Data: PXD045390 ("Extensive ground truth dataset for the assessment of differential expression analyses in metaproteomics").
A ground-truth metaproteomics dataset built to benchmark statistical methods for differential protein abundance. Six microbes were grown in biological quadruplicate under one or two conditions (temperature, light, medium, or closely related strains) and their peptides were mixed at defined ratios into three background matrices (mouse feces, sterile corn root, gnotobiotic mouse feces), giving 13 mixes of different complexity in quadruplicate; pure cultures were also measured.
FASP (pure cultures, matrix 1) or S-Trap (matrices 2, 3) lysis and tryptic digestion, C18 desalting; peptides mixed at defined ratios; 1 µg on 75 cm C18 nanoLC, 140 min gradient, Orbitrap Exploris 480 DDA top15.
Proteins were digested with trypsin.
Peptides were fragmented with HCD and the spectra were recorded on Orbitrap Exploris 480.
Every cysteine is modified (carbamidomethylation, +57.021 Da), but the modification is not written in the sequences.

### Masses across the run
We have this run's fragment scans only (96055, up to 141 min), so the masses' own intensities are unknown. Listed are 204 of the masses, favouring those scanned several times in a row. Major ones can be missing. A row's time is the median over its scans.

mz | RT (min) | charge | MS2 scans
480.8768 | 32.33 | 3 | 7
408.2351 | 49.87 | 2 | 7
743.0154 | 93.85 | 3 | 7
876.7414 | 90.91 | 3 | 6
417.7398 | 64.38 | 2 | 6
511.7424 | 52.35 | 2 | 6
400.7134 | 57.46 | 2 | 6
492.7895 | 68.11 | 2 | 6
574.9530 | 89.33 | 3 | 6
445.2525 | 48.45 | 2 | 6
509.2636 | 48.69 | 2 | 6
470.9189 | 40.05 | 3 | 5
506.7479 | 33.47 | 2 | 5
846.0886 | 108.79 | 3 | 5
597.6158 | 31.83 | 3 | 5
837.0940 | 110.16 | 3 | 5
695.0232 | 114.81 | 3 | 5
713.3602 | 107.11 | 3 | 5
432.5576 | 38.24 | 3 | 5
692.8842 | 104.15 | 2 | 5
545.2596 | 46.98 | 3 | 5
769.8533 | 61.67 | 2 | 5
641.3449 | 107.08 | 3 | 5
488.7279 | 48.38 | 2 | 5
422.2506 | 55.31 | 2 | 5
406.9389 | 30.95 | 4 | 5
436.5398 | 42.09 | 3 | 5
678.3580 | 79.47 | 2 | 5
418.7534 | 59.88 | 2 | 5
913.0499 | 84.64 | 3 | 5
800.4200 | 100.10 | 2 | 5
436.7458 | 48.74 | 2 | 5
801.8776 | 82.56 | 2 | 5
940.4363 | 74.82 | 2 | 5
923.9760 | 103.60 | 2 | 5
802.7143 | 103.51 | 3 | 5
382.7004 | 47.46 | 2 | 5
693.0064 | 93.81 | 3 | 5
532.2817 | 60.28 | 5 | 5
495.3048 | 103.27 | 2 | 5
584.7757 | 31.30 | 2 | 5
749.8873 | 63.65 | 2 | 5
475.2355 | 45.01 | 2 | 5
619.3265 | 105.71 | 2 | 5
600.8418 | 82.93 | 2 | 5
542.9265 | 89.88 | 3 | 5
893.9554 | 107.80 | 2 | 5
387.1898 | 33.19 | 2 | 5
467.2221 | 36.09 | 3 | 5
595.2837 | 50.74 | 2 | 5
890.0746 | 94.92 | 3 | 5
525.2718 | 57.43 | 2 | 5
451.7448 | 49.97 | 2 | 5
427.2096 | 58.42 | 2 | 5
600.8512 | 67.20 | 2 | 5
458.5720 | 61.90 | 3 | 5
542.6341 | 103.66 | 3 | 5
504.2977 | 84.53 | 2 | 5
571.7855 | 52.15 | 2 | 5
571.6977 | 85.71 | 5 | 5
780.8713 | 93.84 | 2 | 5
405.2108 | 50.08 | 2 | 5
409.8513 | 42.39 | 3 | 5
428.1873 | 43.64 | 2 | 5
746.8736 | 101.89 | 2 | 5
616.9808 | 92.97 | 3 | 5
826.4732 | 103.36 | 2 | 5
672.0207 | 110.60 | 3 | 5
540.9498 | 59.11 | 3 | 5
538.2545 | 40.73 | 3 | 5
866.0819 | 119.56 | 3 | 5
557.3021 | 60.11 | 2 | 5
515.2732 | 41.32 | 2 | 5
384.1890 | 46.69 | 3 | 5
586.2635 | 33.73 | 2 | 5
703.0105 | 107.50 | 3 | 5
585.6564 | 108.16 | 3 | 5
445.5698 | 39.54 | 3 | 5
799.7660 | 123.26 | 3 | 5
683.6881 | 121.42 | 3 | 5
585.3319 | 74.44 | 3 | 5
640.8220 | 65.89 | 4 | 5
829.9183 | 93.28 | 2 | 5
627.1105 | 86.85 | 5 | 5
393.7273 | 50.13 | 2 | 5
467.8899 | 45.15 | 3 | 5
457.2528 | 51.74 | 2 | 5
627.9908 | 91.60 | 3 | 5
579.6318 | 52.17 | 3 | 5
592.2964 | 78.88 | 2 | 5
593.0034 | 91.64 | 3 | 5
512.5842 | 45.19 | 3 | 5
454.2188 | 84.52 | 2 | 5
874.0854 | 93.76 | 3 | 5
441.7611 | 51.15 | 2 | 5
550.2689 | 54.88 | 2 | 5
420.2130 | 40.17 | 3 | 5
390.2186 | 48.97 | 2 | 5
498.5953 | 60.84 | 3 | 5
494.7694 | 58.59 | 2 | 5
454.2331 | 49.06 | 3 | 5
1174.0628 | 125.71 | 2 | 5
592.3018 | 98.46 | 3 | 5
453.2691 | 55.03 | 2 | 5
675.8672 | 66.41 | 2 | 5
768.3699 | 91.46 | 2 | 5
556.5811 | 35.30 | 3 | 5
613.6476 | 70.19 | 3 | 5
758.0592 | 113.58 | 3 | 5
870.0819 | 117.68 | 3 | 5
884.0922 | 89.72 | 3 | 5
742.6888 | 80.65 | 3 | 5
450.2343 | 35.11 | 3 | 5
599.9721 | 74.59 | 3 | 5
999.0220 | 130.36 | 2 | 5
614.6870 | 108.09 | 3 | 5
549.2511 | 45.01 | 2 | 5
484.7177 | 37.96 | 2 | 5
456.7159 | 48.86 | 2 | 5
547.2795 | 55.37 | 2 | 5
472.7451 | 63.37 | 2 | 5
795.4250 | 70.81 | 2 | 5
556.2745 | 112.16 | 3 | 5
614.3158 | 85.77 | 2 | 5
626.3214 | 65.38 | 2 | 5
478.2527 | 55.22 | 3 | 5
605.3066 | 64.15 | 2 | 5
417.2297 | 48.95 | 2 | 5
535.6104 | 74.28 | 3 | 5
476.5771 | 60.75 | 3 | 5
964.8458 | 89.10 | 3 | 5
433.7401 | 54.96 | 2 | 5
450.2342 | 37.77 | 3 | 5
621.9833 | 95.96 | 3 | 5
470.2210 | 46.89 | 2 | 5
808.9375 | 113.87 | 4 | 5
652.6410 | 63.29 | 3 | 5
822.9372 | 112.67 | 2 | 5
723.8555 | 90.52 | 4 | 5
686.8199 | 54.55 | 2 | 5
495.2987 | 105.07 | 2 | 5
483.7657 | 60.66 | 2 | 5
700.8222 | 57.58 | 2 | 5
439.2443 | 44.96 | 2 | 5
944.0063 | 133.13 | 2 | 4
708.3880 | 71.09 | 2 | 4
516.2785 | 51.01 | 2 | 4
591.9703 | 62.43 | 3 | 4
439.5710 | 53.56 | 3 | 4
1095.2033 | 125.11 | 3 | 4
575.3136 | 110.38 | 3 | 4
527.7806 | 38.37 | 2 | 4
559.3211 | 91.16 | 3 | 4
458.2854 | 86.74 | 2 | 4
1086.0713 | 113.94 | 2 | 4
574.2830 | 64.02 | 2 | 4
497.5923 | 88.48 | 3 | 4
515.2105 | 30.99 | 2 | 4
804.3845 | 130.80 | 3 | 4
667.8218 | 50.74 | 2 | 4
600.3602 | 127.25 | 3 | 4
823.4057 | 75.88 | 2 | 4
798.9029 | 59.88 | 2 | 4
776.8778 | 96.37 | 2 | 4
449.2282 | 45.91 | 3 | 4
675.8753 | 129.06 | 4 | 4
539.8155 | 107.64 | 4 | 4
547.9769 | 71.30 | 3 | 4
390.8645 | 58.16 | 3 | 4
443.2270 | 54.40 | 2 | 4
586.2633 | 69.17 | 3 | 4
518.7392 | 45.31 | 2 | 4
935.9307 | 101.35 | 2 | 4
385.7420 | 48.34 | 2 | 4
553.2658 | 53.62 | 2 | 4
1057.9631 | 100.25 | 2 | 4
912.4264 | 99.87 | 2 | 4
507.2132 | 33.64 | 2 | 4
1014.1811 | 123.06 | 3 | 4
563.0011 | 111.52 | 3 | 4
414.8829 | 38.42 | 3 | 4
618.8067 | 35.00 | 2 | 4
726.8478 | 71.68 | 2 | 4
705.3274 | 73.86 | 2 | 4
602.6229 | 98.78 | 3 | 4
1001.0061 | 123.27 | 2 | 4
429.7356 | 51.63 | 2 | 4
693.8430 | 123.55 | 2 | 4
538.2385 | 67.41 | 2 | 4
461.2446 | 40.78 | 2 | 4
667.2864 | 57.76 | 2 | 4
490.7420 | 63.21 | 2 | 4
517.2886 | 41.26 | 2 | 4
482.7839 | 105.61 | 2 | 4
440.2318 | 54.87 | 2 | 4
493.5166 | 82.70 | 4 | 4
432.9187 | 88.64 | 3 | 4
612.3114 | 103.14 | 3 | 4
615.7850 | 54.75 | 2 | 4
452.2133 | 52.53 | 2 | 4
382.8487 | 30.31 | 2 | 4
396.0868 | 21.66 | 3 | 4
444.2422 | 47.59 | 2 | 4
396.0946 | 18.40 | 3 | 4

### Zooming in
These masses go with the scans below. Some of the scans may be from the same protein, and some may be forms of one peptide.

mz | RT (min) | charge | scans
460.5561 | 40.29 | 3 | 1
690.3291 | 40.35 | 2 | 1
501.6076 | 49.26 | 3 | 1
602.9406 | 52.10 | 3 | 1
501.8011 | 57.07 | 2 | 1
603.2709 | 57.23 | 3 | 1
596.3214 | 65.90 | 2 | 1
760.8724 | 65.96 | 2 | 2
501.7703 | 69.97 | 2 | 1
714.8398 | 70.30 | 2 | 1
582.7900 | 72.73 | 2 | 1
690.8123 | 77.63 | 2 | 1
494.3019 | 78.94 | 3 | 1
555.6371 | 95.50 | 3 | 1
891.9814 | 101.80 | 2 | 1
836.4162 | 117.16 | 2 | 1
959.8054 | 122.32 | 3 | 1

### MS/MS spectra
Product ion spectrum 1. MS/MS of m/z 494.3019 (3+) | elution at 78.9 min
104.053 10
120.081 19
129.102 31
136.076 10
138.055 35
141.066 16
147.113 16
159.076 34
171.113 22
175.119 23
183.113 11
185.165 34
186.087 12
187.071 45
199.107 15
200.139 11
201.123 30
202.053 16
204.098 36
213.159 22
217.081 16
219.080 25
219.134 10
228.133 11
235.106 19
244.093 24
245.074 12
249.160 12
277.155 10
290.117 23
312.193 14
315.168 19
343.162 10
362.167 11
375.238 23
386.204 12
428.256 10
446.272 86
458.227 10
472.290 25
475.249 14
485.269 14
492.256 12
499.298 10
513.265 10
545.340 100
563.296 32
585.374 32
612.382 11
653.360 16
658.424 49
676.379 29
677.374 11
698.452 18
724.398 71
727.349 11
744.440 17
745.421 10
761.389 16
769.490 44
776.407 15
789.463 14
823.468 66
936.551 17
Peaks accounted for: [(175.119, "y1 +R"), (375.238, "y3 +TV"), (446.272, "y4 +A"), (545.340, "y5 +V"), (658.424, "y6 +I"), (653.360, "b7"), (724.398, "b8 +A"), (823.468, "b9 +V"), (936.551, "b10 +I")]
Peptide matches:
#1 AGLKPDAAVIVATVR [almost certain]
From: Formate--tetrahydrofolate ligase (fhs, Q1MDG4, Rhizobium johnstonii)
Probably co-isolated: GEGVAVLSANA/2 at m/z 494.26, with b2 187.071, y2 204.098, b3 244.093, b4 343.162, y4 362.167, y5 475.249, b6 513.265

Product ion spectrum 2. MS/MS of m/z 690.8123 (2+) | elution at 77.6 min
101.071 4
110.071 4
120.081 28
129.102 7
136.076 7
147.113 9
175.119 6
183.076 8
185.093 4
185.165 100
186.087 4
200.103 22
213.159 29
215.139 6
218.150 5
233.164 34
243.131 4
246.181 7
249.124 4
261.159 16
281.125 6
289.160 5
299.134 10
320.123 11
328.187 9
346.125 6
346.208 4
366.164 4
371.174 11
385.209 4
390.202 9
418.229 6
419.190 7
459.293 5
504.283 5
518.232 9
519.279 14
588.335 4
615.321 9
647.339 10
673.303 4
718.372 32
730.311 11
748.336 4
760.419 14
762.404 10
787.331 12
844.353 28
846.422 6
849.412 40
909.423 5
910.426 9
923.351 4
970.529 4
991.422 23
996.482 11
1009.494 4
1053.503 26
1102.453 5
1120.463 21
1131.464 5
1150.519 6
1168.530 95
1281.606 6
Peaks accounted for: [(175.119, "y1 +R"), (289.160, "y3 +GG"), (518.232, "y6 +GGD"), (730.311, "y8 +PD"), (787.331, "y9 +G"), (844.353, "y10 +G"), (991.422, "y11 +F"), (1120.463, "y12 +E"), (261.159, "b2 +FI"), (390.202, "b3 +E"), (1102.453, "y12-H2O"), (1131.464, "b12-H2O"), (233.164, "a2"), (120.081, "imm(F)")]
Peptide matches:
#1 FIEFGGPDGGDGGR [almost certain]
From: GTPase Obg (obg, Q1MA76, Rhizobium johnstonii)
Probably co-isolated: VIDGFMAQTGDVK/2 at m/z 690.84, with y1 147.113, b2 213.159, y2 246.181, b3 328.187, b4 385.209, y4 418.229, y5 519.279, y6 647.339, y7 718.372, y8 849.412, y9 996.482, y10 1053.503, y11 1168.530, y12 1281.606

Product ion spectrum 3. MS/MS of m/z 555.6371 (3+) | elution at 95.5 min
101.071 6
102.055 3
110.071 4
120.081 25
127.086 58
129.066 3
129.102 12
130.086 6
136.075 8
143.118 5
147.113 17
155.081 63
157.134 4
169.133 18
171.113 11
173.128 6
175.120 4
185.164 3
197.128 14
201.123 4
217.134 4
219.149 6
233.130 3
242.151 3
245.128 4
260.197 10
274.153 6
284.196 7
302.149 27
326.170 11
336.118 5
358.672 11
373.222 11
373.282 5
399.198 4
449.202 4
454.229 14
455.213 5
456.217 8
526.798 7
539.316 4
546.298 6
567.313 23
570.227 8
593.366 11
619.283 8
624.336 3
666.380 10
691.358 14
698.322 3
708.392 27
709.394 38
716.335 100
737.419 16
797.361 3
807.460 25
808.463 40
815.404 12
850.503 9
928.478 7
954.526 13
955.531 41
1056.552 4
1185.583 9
Peaks accounted for: [(147.113, "y1 +K"), (399.198, "y3 +HD"), (456.217, "y4 +G"), (619.283, "y5 +Y"), (716.335, "y6 +P"), (358.672, "y6²⁺"), (815.404, "y7 +V"), (1056.552, "y9 +QL"), (1185.583, "y10 +E"), (691.358, "y12²⁺ +PV"), (171.113, "b2 +LG"), (284.196, "b3 +I"), (737.419, "b7"), (850.503, "b8 +L"), (129.102, "y1-H2O"), (130.086, "y1-NH3"), (698.322, "y6-H2O"), (143.118, "a2"), (326.170, "internal-PVE"), (454.229, "internal-PVEQ"), (567.313, "internal-PVEQL"), (570.227, "internal-PYGHD"), (666.380, "internal-PVEQLV"), (101.071, "imm(Q)"), (102.055, "imm(E)"), (110.071, "imm(H)"), (136.075, "imm(Y)")]
Peptide matches:
#1 LGIPVEQLVPYGHDK [almost certain]
From: Formate--tetrahydrofolate ligase (fhs, Q1MDG4, Rhizobium johnstonii)
Probably co-isolated: GPFVDGYLLK/2 at m/z 554.80, with b2 155.081, y2 260.197, b3 302.149, y3 373.282, y5 593.366, y6 708.392, y7 807.460, y8 954.526

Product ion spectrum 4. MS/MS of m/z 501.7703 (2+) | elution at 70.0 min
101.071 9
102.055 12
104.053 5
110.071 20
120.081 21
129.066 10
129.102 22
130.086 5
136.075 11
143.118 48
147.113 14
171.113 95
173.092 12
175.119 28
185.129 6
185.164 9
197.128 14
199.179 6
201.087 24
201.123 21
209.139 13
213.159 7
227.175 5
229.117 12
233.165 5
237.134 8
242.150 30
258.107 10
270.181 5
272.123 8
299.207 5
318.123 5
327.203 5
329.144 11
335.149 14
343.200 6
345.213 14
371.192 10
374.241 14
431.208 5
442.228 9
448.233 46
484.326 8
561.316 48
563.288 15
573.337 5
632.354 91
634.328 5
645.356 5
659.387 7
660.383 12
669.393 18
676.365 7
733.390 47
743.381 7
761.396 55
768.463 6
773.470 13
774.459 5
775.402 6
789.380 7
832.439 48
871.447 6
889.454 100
Peaks accounted for: [(175.119, "y1 +R"), (335.149, "y2 +C"), (448.233, "y3 +L"), (561.316, "y4 +I"), (632.354, "y5 +A"), (761.396, "y6 +E"), (832.439, "y7 +A"), (889.454, "y8 +G"), (171.113, "b2 +LG"), (242.150, "b3 +A"), (371.192, "b4 +E"), (442.228, "b5 +A"), (318.123, "y2-NH3"), (431.208, "y3-NH3"), (743.381, "y6-H2O"), (871.447, "y8-H2O"), (143.118, "a2"), (343.200, "a4"), (101.071, "internal-GA-CO"), (129.066, "internal-GA"), (173.092, "internal-AE-CO"), (185.129, "internal-AI"), (199.179, "internal-IL-CO"), (201.087, "internal-AE"), (227.175, "internal-IL"), (258.107, "internal-GAE"), (272.123, "internal-AEA"), (329.144, "internal-GAEA"), (102.055, "imm(E)")]
Peptide matches:
#1 LGAEAILCR [highly likely]
From: Formate--tetrahydrofolate ligase (fhs, Q1MDG4, Rhizobium johnstonii)

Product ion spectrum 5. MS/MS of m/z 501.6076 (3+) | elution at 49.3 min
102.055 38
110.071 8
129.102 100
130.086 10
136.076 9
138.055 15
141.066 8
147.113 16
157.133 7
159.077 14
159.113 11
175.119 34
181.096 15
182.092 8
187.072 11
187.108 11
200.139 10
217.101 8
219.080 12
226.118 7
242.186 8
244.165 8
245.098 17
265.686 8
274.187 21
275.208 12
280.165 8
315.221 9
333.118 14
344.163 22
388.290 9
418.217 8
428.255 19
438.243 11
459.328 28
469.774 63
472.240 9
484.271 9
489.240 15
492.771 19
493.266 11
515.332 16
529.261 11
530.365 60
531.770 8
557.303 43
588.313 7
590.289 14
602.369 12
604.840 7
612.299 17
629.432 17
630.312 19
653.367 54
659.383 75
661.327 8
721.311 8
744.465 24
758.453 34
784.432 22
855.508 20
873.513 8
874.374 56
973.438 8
Peaks accounted for: [(147.113, "y1 +K"), (275.208, "y2 +K"), (388.290, "y3 +L"), (459.328, "y4 +A"), (530.365, "y5 +A"), (265.686, "y5²⁺"), (629.432, "y6 +V"), (315.221, "y6²⁺"), (744.465, "y7 +D"), (873.513, "y8 +E"), (472.240, "b4"), (529.261, "b5 +G"), (630.312, "b6 +T"), (874.374, "b8 +ED"), (973.438, "b9 +V"), (129.102, "y1-H2O"), (130.086, "y1-NH3"), (428.255, "y8-H2O²⁺"), (226.118, "b2-H2O"), (612.299, "b6-H2O"), (102.055, "imm(E)")]
Peptide matches:
#1 KDDLGTEDVAALKK [almost certain]
From: Formate--tetrahydrofolate ligase (fhs, Q1MDG4, Rhizobium johnstonii)
Probably co-isolated: M(+15.99)PVGSGALVR/2 at m/z 501.77, with y1 175.119, y2 274.187, b3 344.163, y5 515.332, y7 659.383, y8 758.453, y9 855.508

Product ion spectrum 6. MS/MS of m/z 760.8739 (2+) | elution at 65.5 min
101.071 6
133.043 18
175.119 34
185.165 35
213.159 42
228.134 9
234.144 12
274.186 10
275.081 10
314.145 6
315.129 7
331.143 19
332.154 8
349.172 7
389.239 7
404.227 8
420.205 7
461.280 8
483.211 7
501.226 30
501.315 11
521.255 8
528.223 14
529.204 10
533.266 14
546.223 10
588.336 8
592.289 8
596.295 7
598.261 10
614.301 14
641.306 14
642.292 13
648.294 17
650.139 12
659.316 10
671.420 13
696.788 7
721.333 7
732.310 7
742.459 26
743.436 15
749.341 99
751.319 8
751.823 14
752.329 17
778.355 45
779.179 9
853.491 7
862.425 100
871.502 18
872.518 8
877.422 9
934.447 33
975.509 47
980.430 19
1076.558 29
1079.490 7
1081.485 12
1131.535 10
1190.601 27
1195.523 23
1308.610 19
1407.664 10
Peaks accounted for: [(175.119, "y1 +R"), (404.227, "y4 +SAA"), (533.266, "y5 +E"), (648.294, "y6 +D"), (749.341, "y7 +T"), (862.425, "y8 +I"), (975.509, "y9 +L"), (1076.558, "y10 +T"), (1190.601, "y11 +N"), (331.143, "b3 +IGC"), (659.316, "b6 +NTL"), (732.310, "y7-NH3"), (528.223, "b5-H2O"), (529.204, "b5-NH3"), (641.306, "b6-H2O"), (642.292, "b6-NH3"), (275.081, "internal-CN"), (133.043, "imm(C(cam))")]
Peptide matches:
#1 IGCNTLITDESAAR [almost certain]
From: Transcriptional regulator (RL4204, Q1MBJ0, Rhizobium johnstonii)
Probably co-isolated: IVINM(+15.99)GVGEATADSK/2 at m/z 760.88, with b2 213.159, y2 234.144, y3 349.172, y4 420.205, y5 521.255, y6 592.289, y7 721.333, y8 778.355, y9 877.422, y10 934.447, y11 1081.485, y12 1195.523, y13 1308.610

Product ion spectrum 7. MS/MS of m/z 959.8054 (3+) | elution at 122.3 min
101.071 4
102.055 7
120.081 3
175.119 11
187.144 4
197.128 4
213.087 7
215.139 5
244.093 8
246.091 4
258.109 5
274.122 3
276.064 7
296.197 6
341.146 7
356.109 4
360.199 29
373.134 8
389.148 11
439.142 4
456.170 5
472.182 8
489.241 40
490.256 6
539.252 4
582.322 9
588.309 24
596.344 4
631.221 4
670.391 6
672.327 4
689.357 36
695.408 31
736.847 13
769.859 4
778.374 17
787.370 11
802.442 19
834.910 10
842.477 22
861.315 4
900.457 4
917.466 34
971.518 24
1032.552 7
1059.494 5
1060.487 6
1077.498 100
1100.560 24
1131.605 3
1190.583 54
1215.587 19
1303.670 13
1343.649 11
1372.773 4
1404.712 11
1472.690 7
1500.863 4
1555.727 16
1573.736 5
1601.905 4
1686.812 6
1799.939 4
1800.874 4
Peaks accounted for: [(175.119, "y1 +R"), (360.199, "y3 +GQ"), (489.241, "y4 +E"), (588.309, "y5 +V"), (689.357, "y6 +T"), (802.442, "y7 +L"), (917.466, "y8 +D"), (1077.498, "y9 +C"), (539.252, "y9²⁺"), (1190.583, "y10 +I"), (1303.670, "y11 +L"), (1404.712, "y12 +T"), (197.128, "b2 +VP"), (296.197, "b3 +V"), (582.322, "b6 +GTQ"), (695.408, "b7 +I"), (842.477, "b8 +F"), (971.518, "b9 +E"), (1100.560, "b10 +E"), (1215.587, "b11 +D"), (1343.649, "b12 +Q"), (1472.690, "b13 +E"), (1573.736, "b14 +T"), (1686.812, "b15 +L"), (672.327, "y6-NH3"), (1059.494, "y9-H2O"), (1555.727, "b14-H2O"), (187.144, "internal-TL-CO"), (215.139, "internal-TL"), (244.093, "internal-DQ"), (258.109, "internal-QE"), (274.122, "internal-IC"), (276.064, "internal-CD"), (373.134, "internal-EDQ"), (389.148, "internal-ICD"), (596.344, "internal-PVGTQI"), (101.071, "imm(Q)"), (102.055, "imm(E)"), (120.081, "imm(F)")]
Peptide matches:
#1 VPVGTQIFEEDQETLICDLTVEGQR picked at isotope +1 [highly likely]
#2 PVVGTQIFEEDQETLICDLTVEGQR picked at isotope +1 [less likely]
From: GTPase Obg (obg, Q1MA76, Rhizobium johnstonii)

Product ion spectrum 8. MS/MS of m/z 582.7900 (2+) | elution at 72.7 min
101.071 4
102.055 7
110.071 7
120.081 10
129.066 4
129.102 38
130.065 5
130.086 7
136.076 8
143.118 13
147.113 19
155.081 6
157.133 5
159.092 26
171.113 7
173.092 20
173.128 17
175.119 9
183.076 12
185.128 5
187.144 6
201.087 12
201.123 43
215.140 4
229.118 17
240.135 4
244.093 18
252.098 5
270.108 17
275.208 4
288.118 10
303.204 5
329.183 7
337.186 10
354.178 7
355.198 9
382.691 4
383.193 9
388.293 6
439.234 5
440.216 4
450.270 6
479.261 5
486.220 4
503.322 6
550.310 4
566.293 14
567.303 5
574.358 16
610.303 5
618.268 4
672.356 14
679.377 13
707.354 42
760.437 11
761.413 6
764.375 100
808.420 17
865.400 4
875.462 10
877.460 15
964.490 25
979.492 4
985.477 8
Peaks accounted for: [(147.113, "y1 +K"), (303.204, "y3 +GV"), (450.270, "y4 +F"), (610.303, "y5 +C"), (707.354, "y6 +P"), (354.178, "y6²⁺"), (764.375, "y7 +G"), (382.691, "y7²⁺"), (877.460, "y8 +L"), (439.234, "y8²⁺"), (964.490, "y9 +S"), (201.087, "b2 +EA"), (288.118, "b3 +S"), (129.102, "y1-H2O"), (130.086, "y1-NH3"), (183.076, "b2-H2O"), (270.108, "b3-H2O"), (383.193, "b4-H2O"), (440.216, "b5-H2O"), (102.055, "a1"), (173.092, "a2"), (143.118, "internal-LG-CO"), (155.081, "internal-GP"), (171.113, "internal-LG"), (173.128, "internal-SL-CO"), (201.123, "internal-SL"), (329.183, "internal-ASLG"), (355.198, "internal-SLGP"), (120.081, "imm(F)")]
Peptide matches:
#1 EASLGPCFGVK [almost certain]
From: Formate--tetrahydrofolate ligase (fhs, Q1MDG4, Rhizobium johnstonii)
Probably co-isolated: DLVKESPTDWADLKK/3 at m/z 582.31, with b2 229.118, y2 275.208, y3 388.293, y4 503.322, y5 574.358, b6 672.356, y6 760.437, y7 875.462, b9 985.477

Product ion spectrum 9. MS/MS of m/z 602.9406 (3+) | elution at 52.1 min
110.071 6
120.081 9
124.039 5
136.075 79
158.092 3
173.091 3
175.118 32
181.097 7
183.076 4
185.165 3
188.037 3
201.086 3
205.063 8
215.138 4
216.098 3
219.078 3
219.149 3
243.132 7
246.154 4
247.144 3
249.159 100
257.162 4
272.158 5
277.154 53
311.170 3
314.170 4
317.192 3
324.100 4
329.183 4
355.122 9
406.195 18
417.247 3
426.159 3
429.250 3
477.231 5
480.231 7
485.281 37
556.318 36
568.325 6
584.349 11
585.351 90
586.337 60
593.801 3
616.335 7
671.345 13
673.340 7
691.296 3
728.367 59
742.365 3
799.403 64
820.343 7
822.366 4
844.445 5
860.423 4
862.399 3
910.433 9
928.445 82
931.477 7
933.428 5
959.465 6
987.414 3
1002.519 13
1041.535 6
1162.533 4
Peaks accounted for: [(673.340, "y6"), (1162.533, "y12"), (742.365, "y15²⁺ +LAH"), (822.366, "y16²⁺ +C"), (324.100, "b2 +YC"), (987.414, "b10"), (277.154, "y2-NH3"), (243.132, "y4-NH3²⁺"), (110.071, "imm(H)"), (120.081, "imm(F)"), (136.075, "imm(Y)")]
Peptide matches:
#1 YCLAHGGNGGFGNAHFK [highly likely]
From: GTPase Obg (obg, Q1MA76, Rhizobium johnstonii)
Probably co-isolated: YLEAGDAPAAAR/2 at m/z 602.80, with y1 175.118, y2 246.154, y3 317.192, b3 406.195, b4 477.231, y5 485.281, y6 556.318, y7 671.345, y8 728.367, y9 799.403, y10 928.445, y11 1041.535

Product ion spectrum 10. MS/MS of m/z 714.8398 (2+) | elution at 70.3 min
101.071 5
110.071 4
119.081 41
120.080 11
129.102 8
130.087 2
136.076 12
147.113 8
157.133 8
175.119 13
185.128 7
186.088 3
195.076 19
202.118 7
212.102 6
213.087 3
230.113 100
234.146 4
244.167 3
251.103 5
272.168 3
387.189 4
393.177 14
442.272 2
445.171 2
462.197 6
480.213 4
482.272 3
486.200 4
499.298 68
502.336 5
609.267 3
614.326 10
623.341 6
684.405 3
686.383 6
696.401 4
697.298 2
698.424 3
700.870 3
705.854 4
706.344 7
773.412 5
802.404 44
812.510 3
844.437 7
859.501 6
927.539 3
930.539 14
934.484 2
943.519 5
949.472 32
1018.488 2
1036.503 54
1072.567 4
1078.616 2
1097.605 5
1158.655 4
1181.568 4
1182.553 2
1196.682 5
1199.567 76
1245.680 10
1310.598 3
Peaks accounted for: [(175.119, "y1 +R"), (499.298, "y4 +PNL"), (614.326, "y5 +D"), (802.404, "y7 +ST"), (949.472, "y8 +F"), (1036.503, "y9 +S"), (1199.567, "y10 +Y"), (230.113, "b2 +TQ"), (393.177, "b3 +Y"), (480.213, "b4 +S"), (482.272, "y4-NH3"), (1018.488, "y9-H2O"), (1310.598, "y11-NH3"), (212.102, "b2-H2O"), (213.087, "b2-NH3"), (462.197, "b4-H2O"), (609.267, "b5-H2O"), (202.118, "a2"), (251.103, "internal-YS"), (101.071, "imm(Q)"), (120.080, "imm(F)"), (136.076, "imm(Y)")]
Peptide matches:
#1 TQYSFSTDPNLR [almost certain]
From: Formate--tetrahydrofolate ligase (fhs, Q1MDG4, Rhizobium johnstonii)

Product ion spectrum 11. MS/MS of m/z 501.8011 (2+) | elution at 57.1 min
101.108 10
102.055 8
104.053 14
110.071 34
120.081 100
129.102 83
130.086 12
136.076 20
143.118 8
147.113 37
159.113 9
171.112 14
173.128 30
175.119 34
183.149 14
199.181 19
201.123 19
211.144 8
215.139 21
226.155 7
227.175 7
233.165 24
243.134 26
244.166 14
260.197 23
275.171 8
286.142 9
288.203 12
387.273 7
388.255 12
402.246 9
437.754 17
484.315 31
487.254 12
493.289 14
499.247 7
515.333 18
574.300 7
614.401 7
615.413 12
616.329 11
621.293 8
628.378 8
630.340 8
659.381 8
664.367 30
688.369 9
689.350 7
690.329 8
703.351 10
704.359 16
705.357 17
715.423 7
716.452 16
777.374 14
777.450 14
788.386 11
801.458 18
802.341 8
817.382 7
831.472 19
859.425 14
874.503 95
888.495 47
Peaks accounted for: [(147.113, "y1 +K"), (275.171, "y3 +GA"), (388.255, "y4 +I"), (664.367, "y6 +FE"), (777.450, "y7 +I"), (874.503, "y8 +P"), (437.754, "y8²⁺"), (226.155, "b2 +KP"), (129.102, "y1-H2O"), (130.086, "y1-NH3"), (201.123, "y2-NH3"), (101.108, "a1"), (493.289, "p-NH3²⁺"), (487.254, "internal-PIFE"), (102.055, "imm(E)"), (120.081, "imm(F)")]
Peptide matches:
#1 KPIFEIGAK [almost certain]
From: Formate--tetrahydrofolate ligase (fhs, Q1MDG4, Rhizobium johnstonii)
Probably co-isolated: IGDTVIVQR/2 at m/z 500.79, with b2 171.112, y1 175.119, b3 286.142, y3 402.246, y4 515.333, y5 614.401

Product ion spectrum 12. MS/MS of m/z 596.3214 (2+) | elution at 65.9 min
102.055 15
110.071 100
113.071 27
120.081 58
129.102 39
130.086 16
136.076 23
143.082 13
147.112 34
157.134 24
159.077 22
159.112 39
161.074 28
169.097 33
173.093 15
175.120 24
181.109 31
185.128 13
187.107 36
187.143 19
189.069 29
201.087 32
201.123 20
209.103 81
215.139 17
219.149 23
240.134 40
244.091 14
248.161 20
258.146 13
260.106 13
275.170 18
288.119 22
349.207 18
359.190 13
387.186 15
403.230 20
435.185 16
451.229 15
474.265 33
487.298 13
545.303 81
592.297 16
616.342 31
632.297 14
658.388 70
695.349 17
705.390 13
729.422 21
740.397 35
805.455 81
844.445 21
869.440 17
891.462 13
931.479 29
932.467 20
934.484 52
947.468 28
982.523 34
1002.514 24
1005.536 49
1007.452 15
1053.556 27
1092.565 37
Peaks accounted for: [(147.112, "y1 +K"), (275.170, "y3 +AG"), (403.230, "y4 +Q"), (474.265, "y5 +A"), (545.303, "y6 +A"), (658.388, "y7 +I"), (805.455, "y8 +F"), (1005.536, "y10 +AE"), (1092.565, "y11 +S"), (187.107, "b2 +VS"), (258.146, "b3 +A"), (387.186, "b4 +E"), (129.102, "y1-H2O"), (130.086, "y1-NH3"), (169.097, "b2-H2O"), (240.134, "b3-H2O"), (159.112, "a2"), (359.190, "a4"), (288.119, "internal-SAE"), (435.185, "internal-SAEF"), (102.055, "imm(E)"), (120.081, "imm(F)")]
Peptide matches:
#1 VSAEFIAAQAGK [almost certain]
From: Formate--tetrahydrofolate ligase (fhs, Q1MDG4, Rhizobium johnstonii)
Probably co-isolated: HAIEPFFTTK/2 at m/z 595.82, with b2 209.103, y2 248.161, y3 349.207, b4 451.229, b6 695.349, y6 740.397, y7 869.440, y8 982.523, y9 1053.556

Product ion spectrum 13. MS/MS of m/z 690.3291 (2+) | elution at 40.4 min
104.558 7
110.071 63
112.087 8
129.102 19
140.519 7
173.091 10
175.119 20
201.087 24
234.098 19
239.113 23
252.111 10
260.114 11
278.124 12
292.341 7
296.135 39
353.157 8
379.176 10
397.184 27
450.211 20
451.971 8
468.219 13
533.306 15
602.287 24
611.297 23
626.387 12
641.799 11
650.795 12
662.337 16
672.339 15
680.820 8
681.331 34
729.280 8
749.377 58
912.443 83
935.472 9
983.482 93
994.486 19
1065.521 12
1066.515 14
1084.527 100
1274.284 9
Peaks accounted for: [(175.119, "y1 +R"), (533.306, "y5"), (749.377, "y7 +SE"), (912.443, "y8 +Y"), (983.482, "y9 +A"), (1084.527, "y10 +T"), (611.297, "y11²⁺ +H"), (296.135, "b3 +GTH"), (397.184, "b4 +T"), (468.219, "b5 +A"), (1066.515, "y10-H2O"), (602.287, "y11-H2O²⁺"), (278.124, "b3-H2O"), (379.176, "b4-H2O"), (450.211, "b5-H2O"), (681.331, "p-H2O²⁺"), (173.091, "internal-TA"), (201.087, "internal-EA"), (239.113, "internal-TH"), (110.071, "imm(H)"), (112.087, "imm(R-NH3)")]
Peptide matches:
#1 GTHTAYSEASSLR [almost certain]
From: Transcriptional regulator (RL4204, Q1MBJ0, Rhizobium johnstonii)

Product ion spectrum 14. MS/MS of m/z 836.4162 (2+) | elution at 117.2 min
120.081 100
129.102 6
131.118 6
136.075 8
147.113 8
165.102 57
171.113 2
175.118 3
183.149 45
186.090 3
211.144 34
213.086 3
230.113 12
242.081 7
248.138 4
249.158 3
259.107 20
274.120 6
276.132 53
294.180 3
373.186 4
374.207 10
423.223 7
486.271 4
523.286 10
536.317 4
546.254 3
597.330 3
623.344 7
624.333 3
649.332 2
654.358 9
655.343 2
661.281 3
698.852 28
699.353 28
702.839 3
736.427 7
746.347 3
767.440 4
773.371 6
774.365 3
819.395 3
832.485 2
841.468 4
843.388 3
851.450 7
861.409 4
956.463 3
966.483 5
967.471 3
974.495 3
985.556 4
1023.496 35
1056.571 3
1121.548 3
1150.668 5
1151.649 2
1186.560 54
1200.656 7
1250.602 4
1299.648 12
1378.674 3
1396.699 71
Peaks accounted for: [(147.113, "y1 +K"), (423.223, "y3 +FE"), (623.344, "y5 +SL"), (736.427, "y6 +L"), (851.450, "y7 +D"), (966.483, "y8 +D"), (1023.496, "y9 +G"), (1186.560, "y10 +Y"), (1299.648, "y11 +L"), (698.852, "y12²⁺ +P"), (276.132, "b2 +FQ"), (373.186, "b3 +P"), (486.271, "b4 +L"), (649.332, "b5 +Y"), (129.102, "y1-H2O"), (259.107, "b2-NH3"), (1378.674, "b12-H2O"), (248.138, "a2"), (183.149, "internal-PL-CO"), (211.144, "internal-PL"), (374.207, "internal-PLY"), (546.254, "internal-PLYGD"), (661.281, "internal-PLYGDD"), (120.081, "imm(F)"), (136.075, "imm(Y)"), (699.353, "y12²⁺ 13C")]
Peptide matches:
#1 FQPLYGDDLSLFEK [about even]
#2 FQPLYGDDISLFEK [about even]
From: Formate--tetrahydrofolate ligase (fhs, Q1MDG4, Rhizobium johnstonii)

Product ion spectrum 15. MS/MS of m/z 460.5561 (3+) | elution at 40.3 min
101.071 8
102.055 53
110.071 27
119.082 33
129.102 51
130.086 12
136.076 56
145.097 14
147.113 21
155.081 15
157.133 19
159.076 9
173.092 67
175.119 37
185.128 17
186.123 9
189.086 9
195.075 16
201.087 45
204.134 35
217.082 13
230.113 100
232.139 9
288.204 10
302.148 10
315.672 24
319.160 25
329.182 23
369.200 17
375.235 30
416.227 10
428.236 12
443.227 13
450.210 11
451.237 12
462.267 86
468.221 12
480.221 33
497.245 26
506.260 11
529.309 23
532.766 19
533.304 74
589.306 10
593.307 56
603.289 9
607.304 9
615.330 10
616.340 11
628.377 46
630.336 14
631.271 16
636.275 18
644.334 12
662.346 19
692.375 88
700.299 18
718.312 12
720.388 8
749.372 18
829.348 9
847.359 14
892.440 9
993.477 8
Same neutral mass as scan 13, at another charge and at about the same time. Shared peaks include scan 13's b5, y1, y5 and y7.
Peaks accounted for: [(175.119, "y1 +R"), (288.204, "y2 +L"), (375.235, "y3 +S"), (462.267, "y4 +S"), (533.304, "y5 +A"), (662.346, "y6 +E"), (749.372, "y7 +S"), (159.076, "b2 +GT"), (468.221, "b5 +HTA"), (718.312, "b7 +YS"), (847.359, "b8 +E"), (644.334, "y6-H2O"), (450.210, "b5-H2O"), (700.299, "b7-H2O"), (829.348, "b8-H2O"), (102.055, "imm(E)"), (110.071, "imm(H)"), (136.076, "imm(Y)")]
Peptide matches:
#1 GTHTAYSEASSLR [almost certain]
From: Transcriptional regulator (RL4204, Q1MBJ0, Rhizobium johnstonii)
Probably co-isolated: AELATGDLTHHGR/3 at m/z 459.90, with b2 201.087, y2 232.139, y3 369.200, y4 506.260, y5 607.304, y6 720.388, y8 892.440

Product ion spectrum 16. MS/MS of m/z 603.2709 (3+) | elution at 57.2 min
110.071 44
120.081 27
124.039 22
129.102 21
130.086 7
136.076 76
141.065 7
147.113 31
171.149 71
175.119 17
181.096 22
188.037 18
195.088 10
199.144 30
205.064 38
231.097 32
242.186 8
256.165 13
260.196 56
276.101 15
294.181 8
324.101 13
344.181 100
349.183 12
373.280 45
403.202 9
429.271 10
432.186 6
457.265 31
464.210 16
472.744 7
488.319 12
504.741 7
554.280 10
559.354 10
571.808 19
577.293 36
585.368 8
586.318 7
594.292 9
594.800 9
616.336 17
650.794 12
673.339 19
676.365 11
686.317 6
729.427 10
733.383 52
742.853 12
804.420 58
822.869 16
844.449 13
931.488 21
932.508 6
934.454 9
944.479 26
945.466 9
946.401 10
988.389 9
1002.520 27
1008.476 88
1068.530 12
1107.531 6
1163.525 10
Compared with scan 9, this peptide measures about 0.99 Da heavier. Shared peaks include scan 9's b2 and y6. Shifted by that mass, divided by the ion's charge: scan 9's b10 to 988.389, y12 to 1163.525, y15²⁺ to 742.853, y16²⁺ to 822.869.
Peaks accounted for: [(147.113, "y1 +K"), (294.181, "y2 +F"), (673.339, "y6"), (934.454, "y9 +GGF"), (1163.525, "y12 +GGN(+0.98)"), (650.794, "y13²⁺ +H"), (686.317, "y14²⁺ +A"), (742.853, "y15²⁺ +L"), (822.869, "y16²⁺ +C"), (324.101, "b2 +YC"), (988.389, "b10"), (129.102, "y1-H2O"), (130.086, "y1-NH3"), (110.071, "imm(H)"), (120.081, "imm(F)"), (136.076, "imm(Y)")]
Peptide matches:
#1 YCLAHGGN(+0.98)GGFGNAHFK [highly likely]
From: GTPase Obg (obg, Q1MA76, Rhizobium johnstonii)

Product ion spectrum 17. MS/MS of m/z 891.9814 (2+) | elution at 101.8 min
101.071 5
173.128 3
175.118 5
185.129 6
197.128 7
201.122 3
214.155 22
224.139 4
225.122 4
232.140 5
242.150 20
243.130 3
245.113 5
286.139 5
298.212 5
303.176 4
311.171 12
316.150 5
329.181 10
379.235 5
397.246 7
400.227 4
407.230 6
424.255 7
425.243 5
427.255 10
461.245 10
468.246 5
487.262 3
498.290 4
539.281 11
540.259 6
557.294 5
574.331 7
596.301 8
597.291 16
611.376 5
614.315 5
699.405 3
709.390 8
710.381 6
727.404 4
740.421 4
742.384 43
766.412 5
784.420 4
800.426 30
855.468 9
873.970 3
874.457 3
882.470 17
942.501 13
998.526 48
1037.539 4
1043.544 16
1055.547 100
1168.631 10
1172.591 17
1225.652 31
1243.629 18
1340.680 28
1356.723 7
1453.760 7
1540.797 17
Peaks accounted for: [(175.118, "y1 +R"), (303.176, "y2 +Q"), (400.227, "y3 +P"), (487.262, "y4 +S"), (742.384, "y7 +PAS"), (855.468, "y8 +L"), (942.501, "y9 +S"), (1043.544, "y10 +T"), (1172.591, "y11 +E"), (1243.629, "y12 +A"), (1356.723, "y13 +L"), (185.129, "b2 +AL"), (298.212, "b3 +L"), (427.255, "b4 +E"), (611.376, "b6 +LA"), (740.421, "b7 +E"), (101.071, "imm(Q)")]
Peptide matches:
#1 ALLELAETSLPASSPQR [almost certain]
From: Transcriptional regulator (RL4204, Q1MBJ0, Rhizobium johnstonii)
Probably co-isolated: QLSIDGLGPTPELGTAGR/2 at m/z 891.47, with y2 232.140, b2 242.150, b3 329.181, y5 461.245, b5 557.294, y6 574.331, b6 614.315, b8 784.420, y8 800.426, y10 998.526, y11 1055.547, y12 1168.631, y13 1225.652, y14 1340.680, y15 1453.760, y16 1540.797

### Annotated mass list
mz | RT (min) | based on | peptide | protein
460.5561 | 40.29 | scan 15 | GTHTAYSEASSLR | Transcriptional regulator (Q1MBJ0)
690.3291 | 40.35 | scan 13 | GTHTAYSEASSLR | Transcriptional regulator (Q1MBJ0)
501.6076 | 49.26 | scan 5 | KDDLGTEDVAALKK | fhs
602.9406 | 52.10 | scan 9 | YCLAHGGNGGFGNAHFK | obg
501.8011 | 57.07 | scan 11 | KPIFEIGAK | fhs
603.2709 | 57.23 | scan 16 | YCLAHGGN(+0.98)GGFGNAHFK | obg
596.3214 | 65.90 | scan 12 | VSAEFIAAQAGK | fhs
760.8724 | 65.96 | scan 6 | IGCNTLITDESAAR | Transcriptional regulator (Q1MBJ0)
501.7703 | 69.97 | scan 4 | LGAEAILCR | fhs
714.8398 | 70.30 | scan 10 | TQYSFSTDPNLR | fhs
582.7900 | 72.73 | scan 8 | EASLGPCFGVK | fhs
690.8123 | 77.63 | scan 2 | FIEFGGPDGGDGGR | obg
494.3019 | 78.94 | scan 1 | AGLKPDAAVIVATVR | fhs
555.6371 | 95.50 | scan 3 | LGIPVEQLVPYGHDK | fhs
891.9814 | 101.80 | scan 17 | ALLELAETSLPASSPQR | Transcriptional regulator (Q1MBJ0)
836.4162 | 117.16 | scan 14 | FQPLYGDDLSLFEK (I or L uncertain) | fhs
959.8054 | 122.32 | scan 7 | VPVGTQIFEEDQETLICDLTVEGQR picked at isotope +1 | obg

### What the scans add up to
- Scans 1, 3, 4, 5, 8, 10, 11, 12 and 14: 9 peptides of Formate--tetrahydrofolate ligase (fhs, Q1MDG4, Rhizobium johnstonii). These scans cover residues 17-40, 43-54, 98-108, 321-335, 345-358, 402-410, 437-450 and 492-503 of its 559 residues.
- Scans 2, 7, 9 and 16: 3 peptides of GTPase Obg (obg, Q1MA76, Rhizobium johnstonii). These scans cover residues 28-41 and 90-131 of its 364 residues.
- Scans 6, 13, 15 and 17: 3 peptides of Transcriptional regulator (RL4204, Q1MBJ0, Rhizobium johnstonii). These scans cover residues 7-19 and 305-335 of its 341 residues.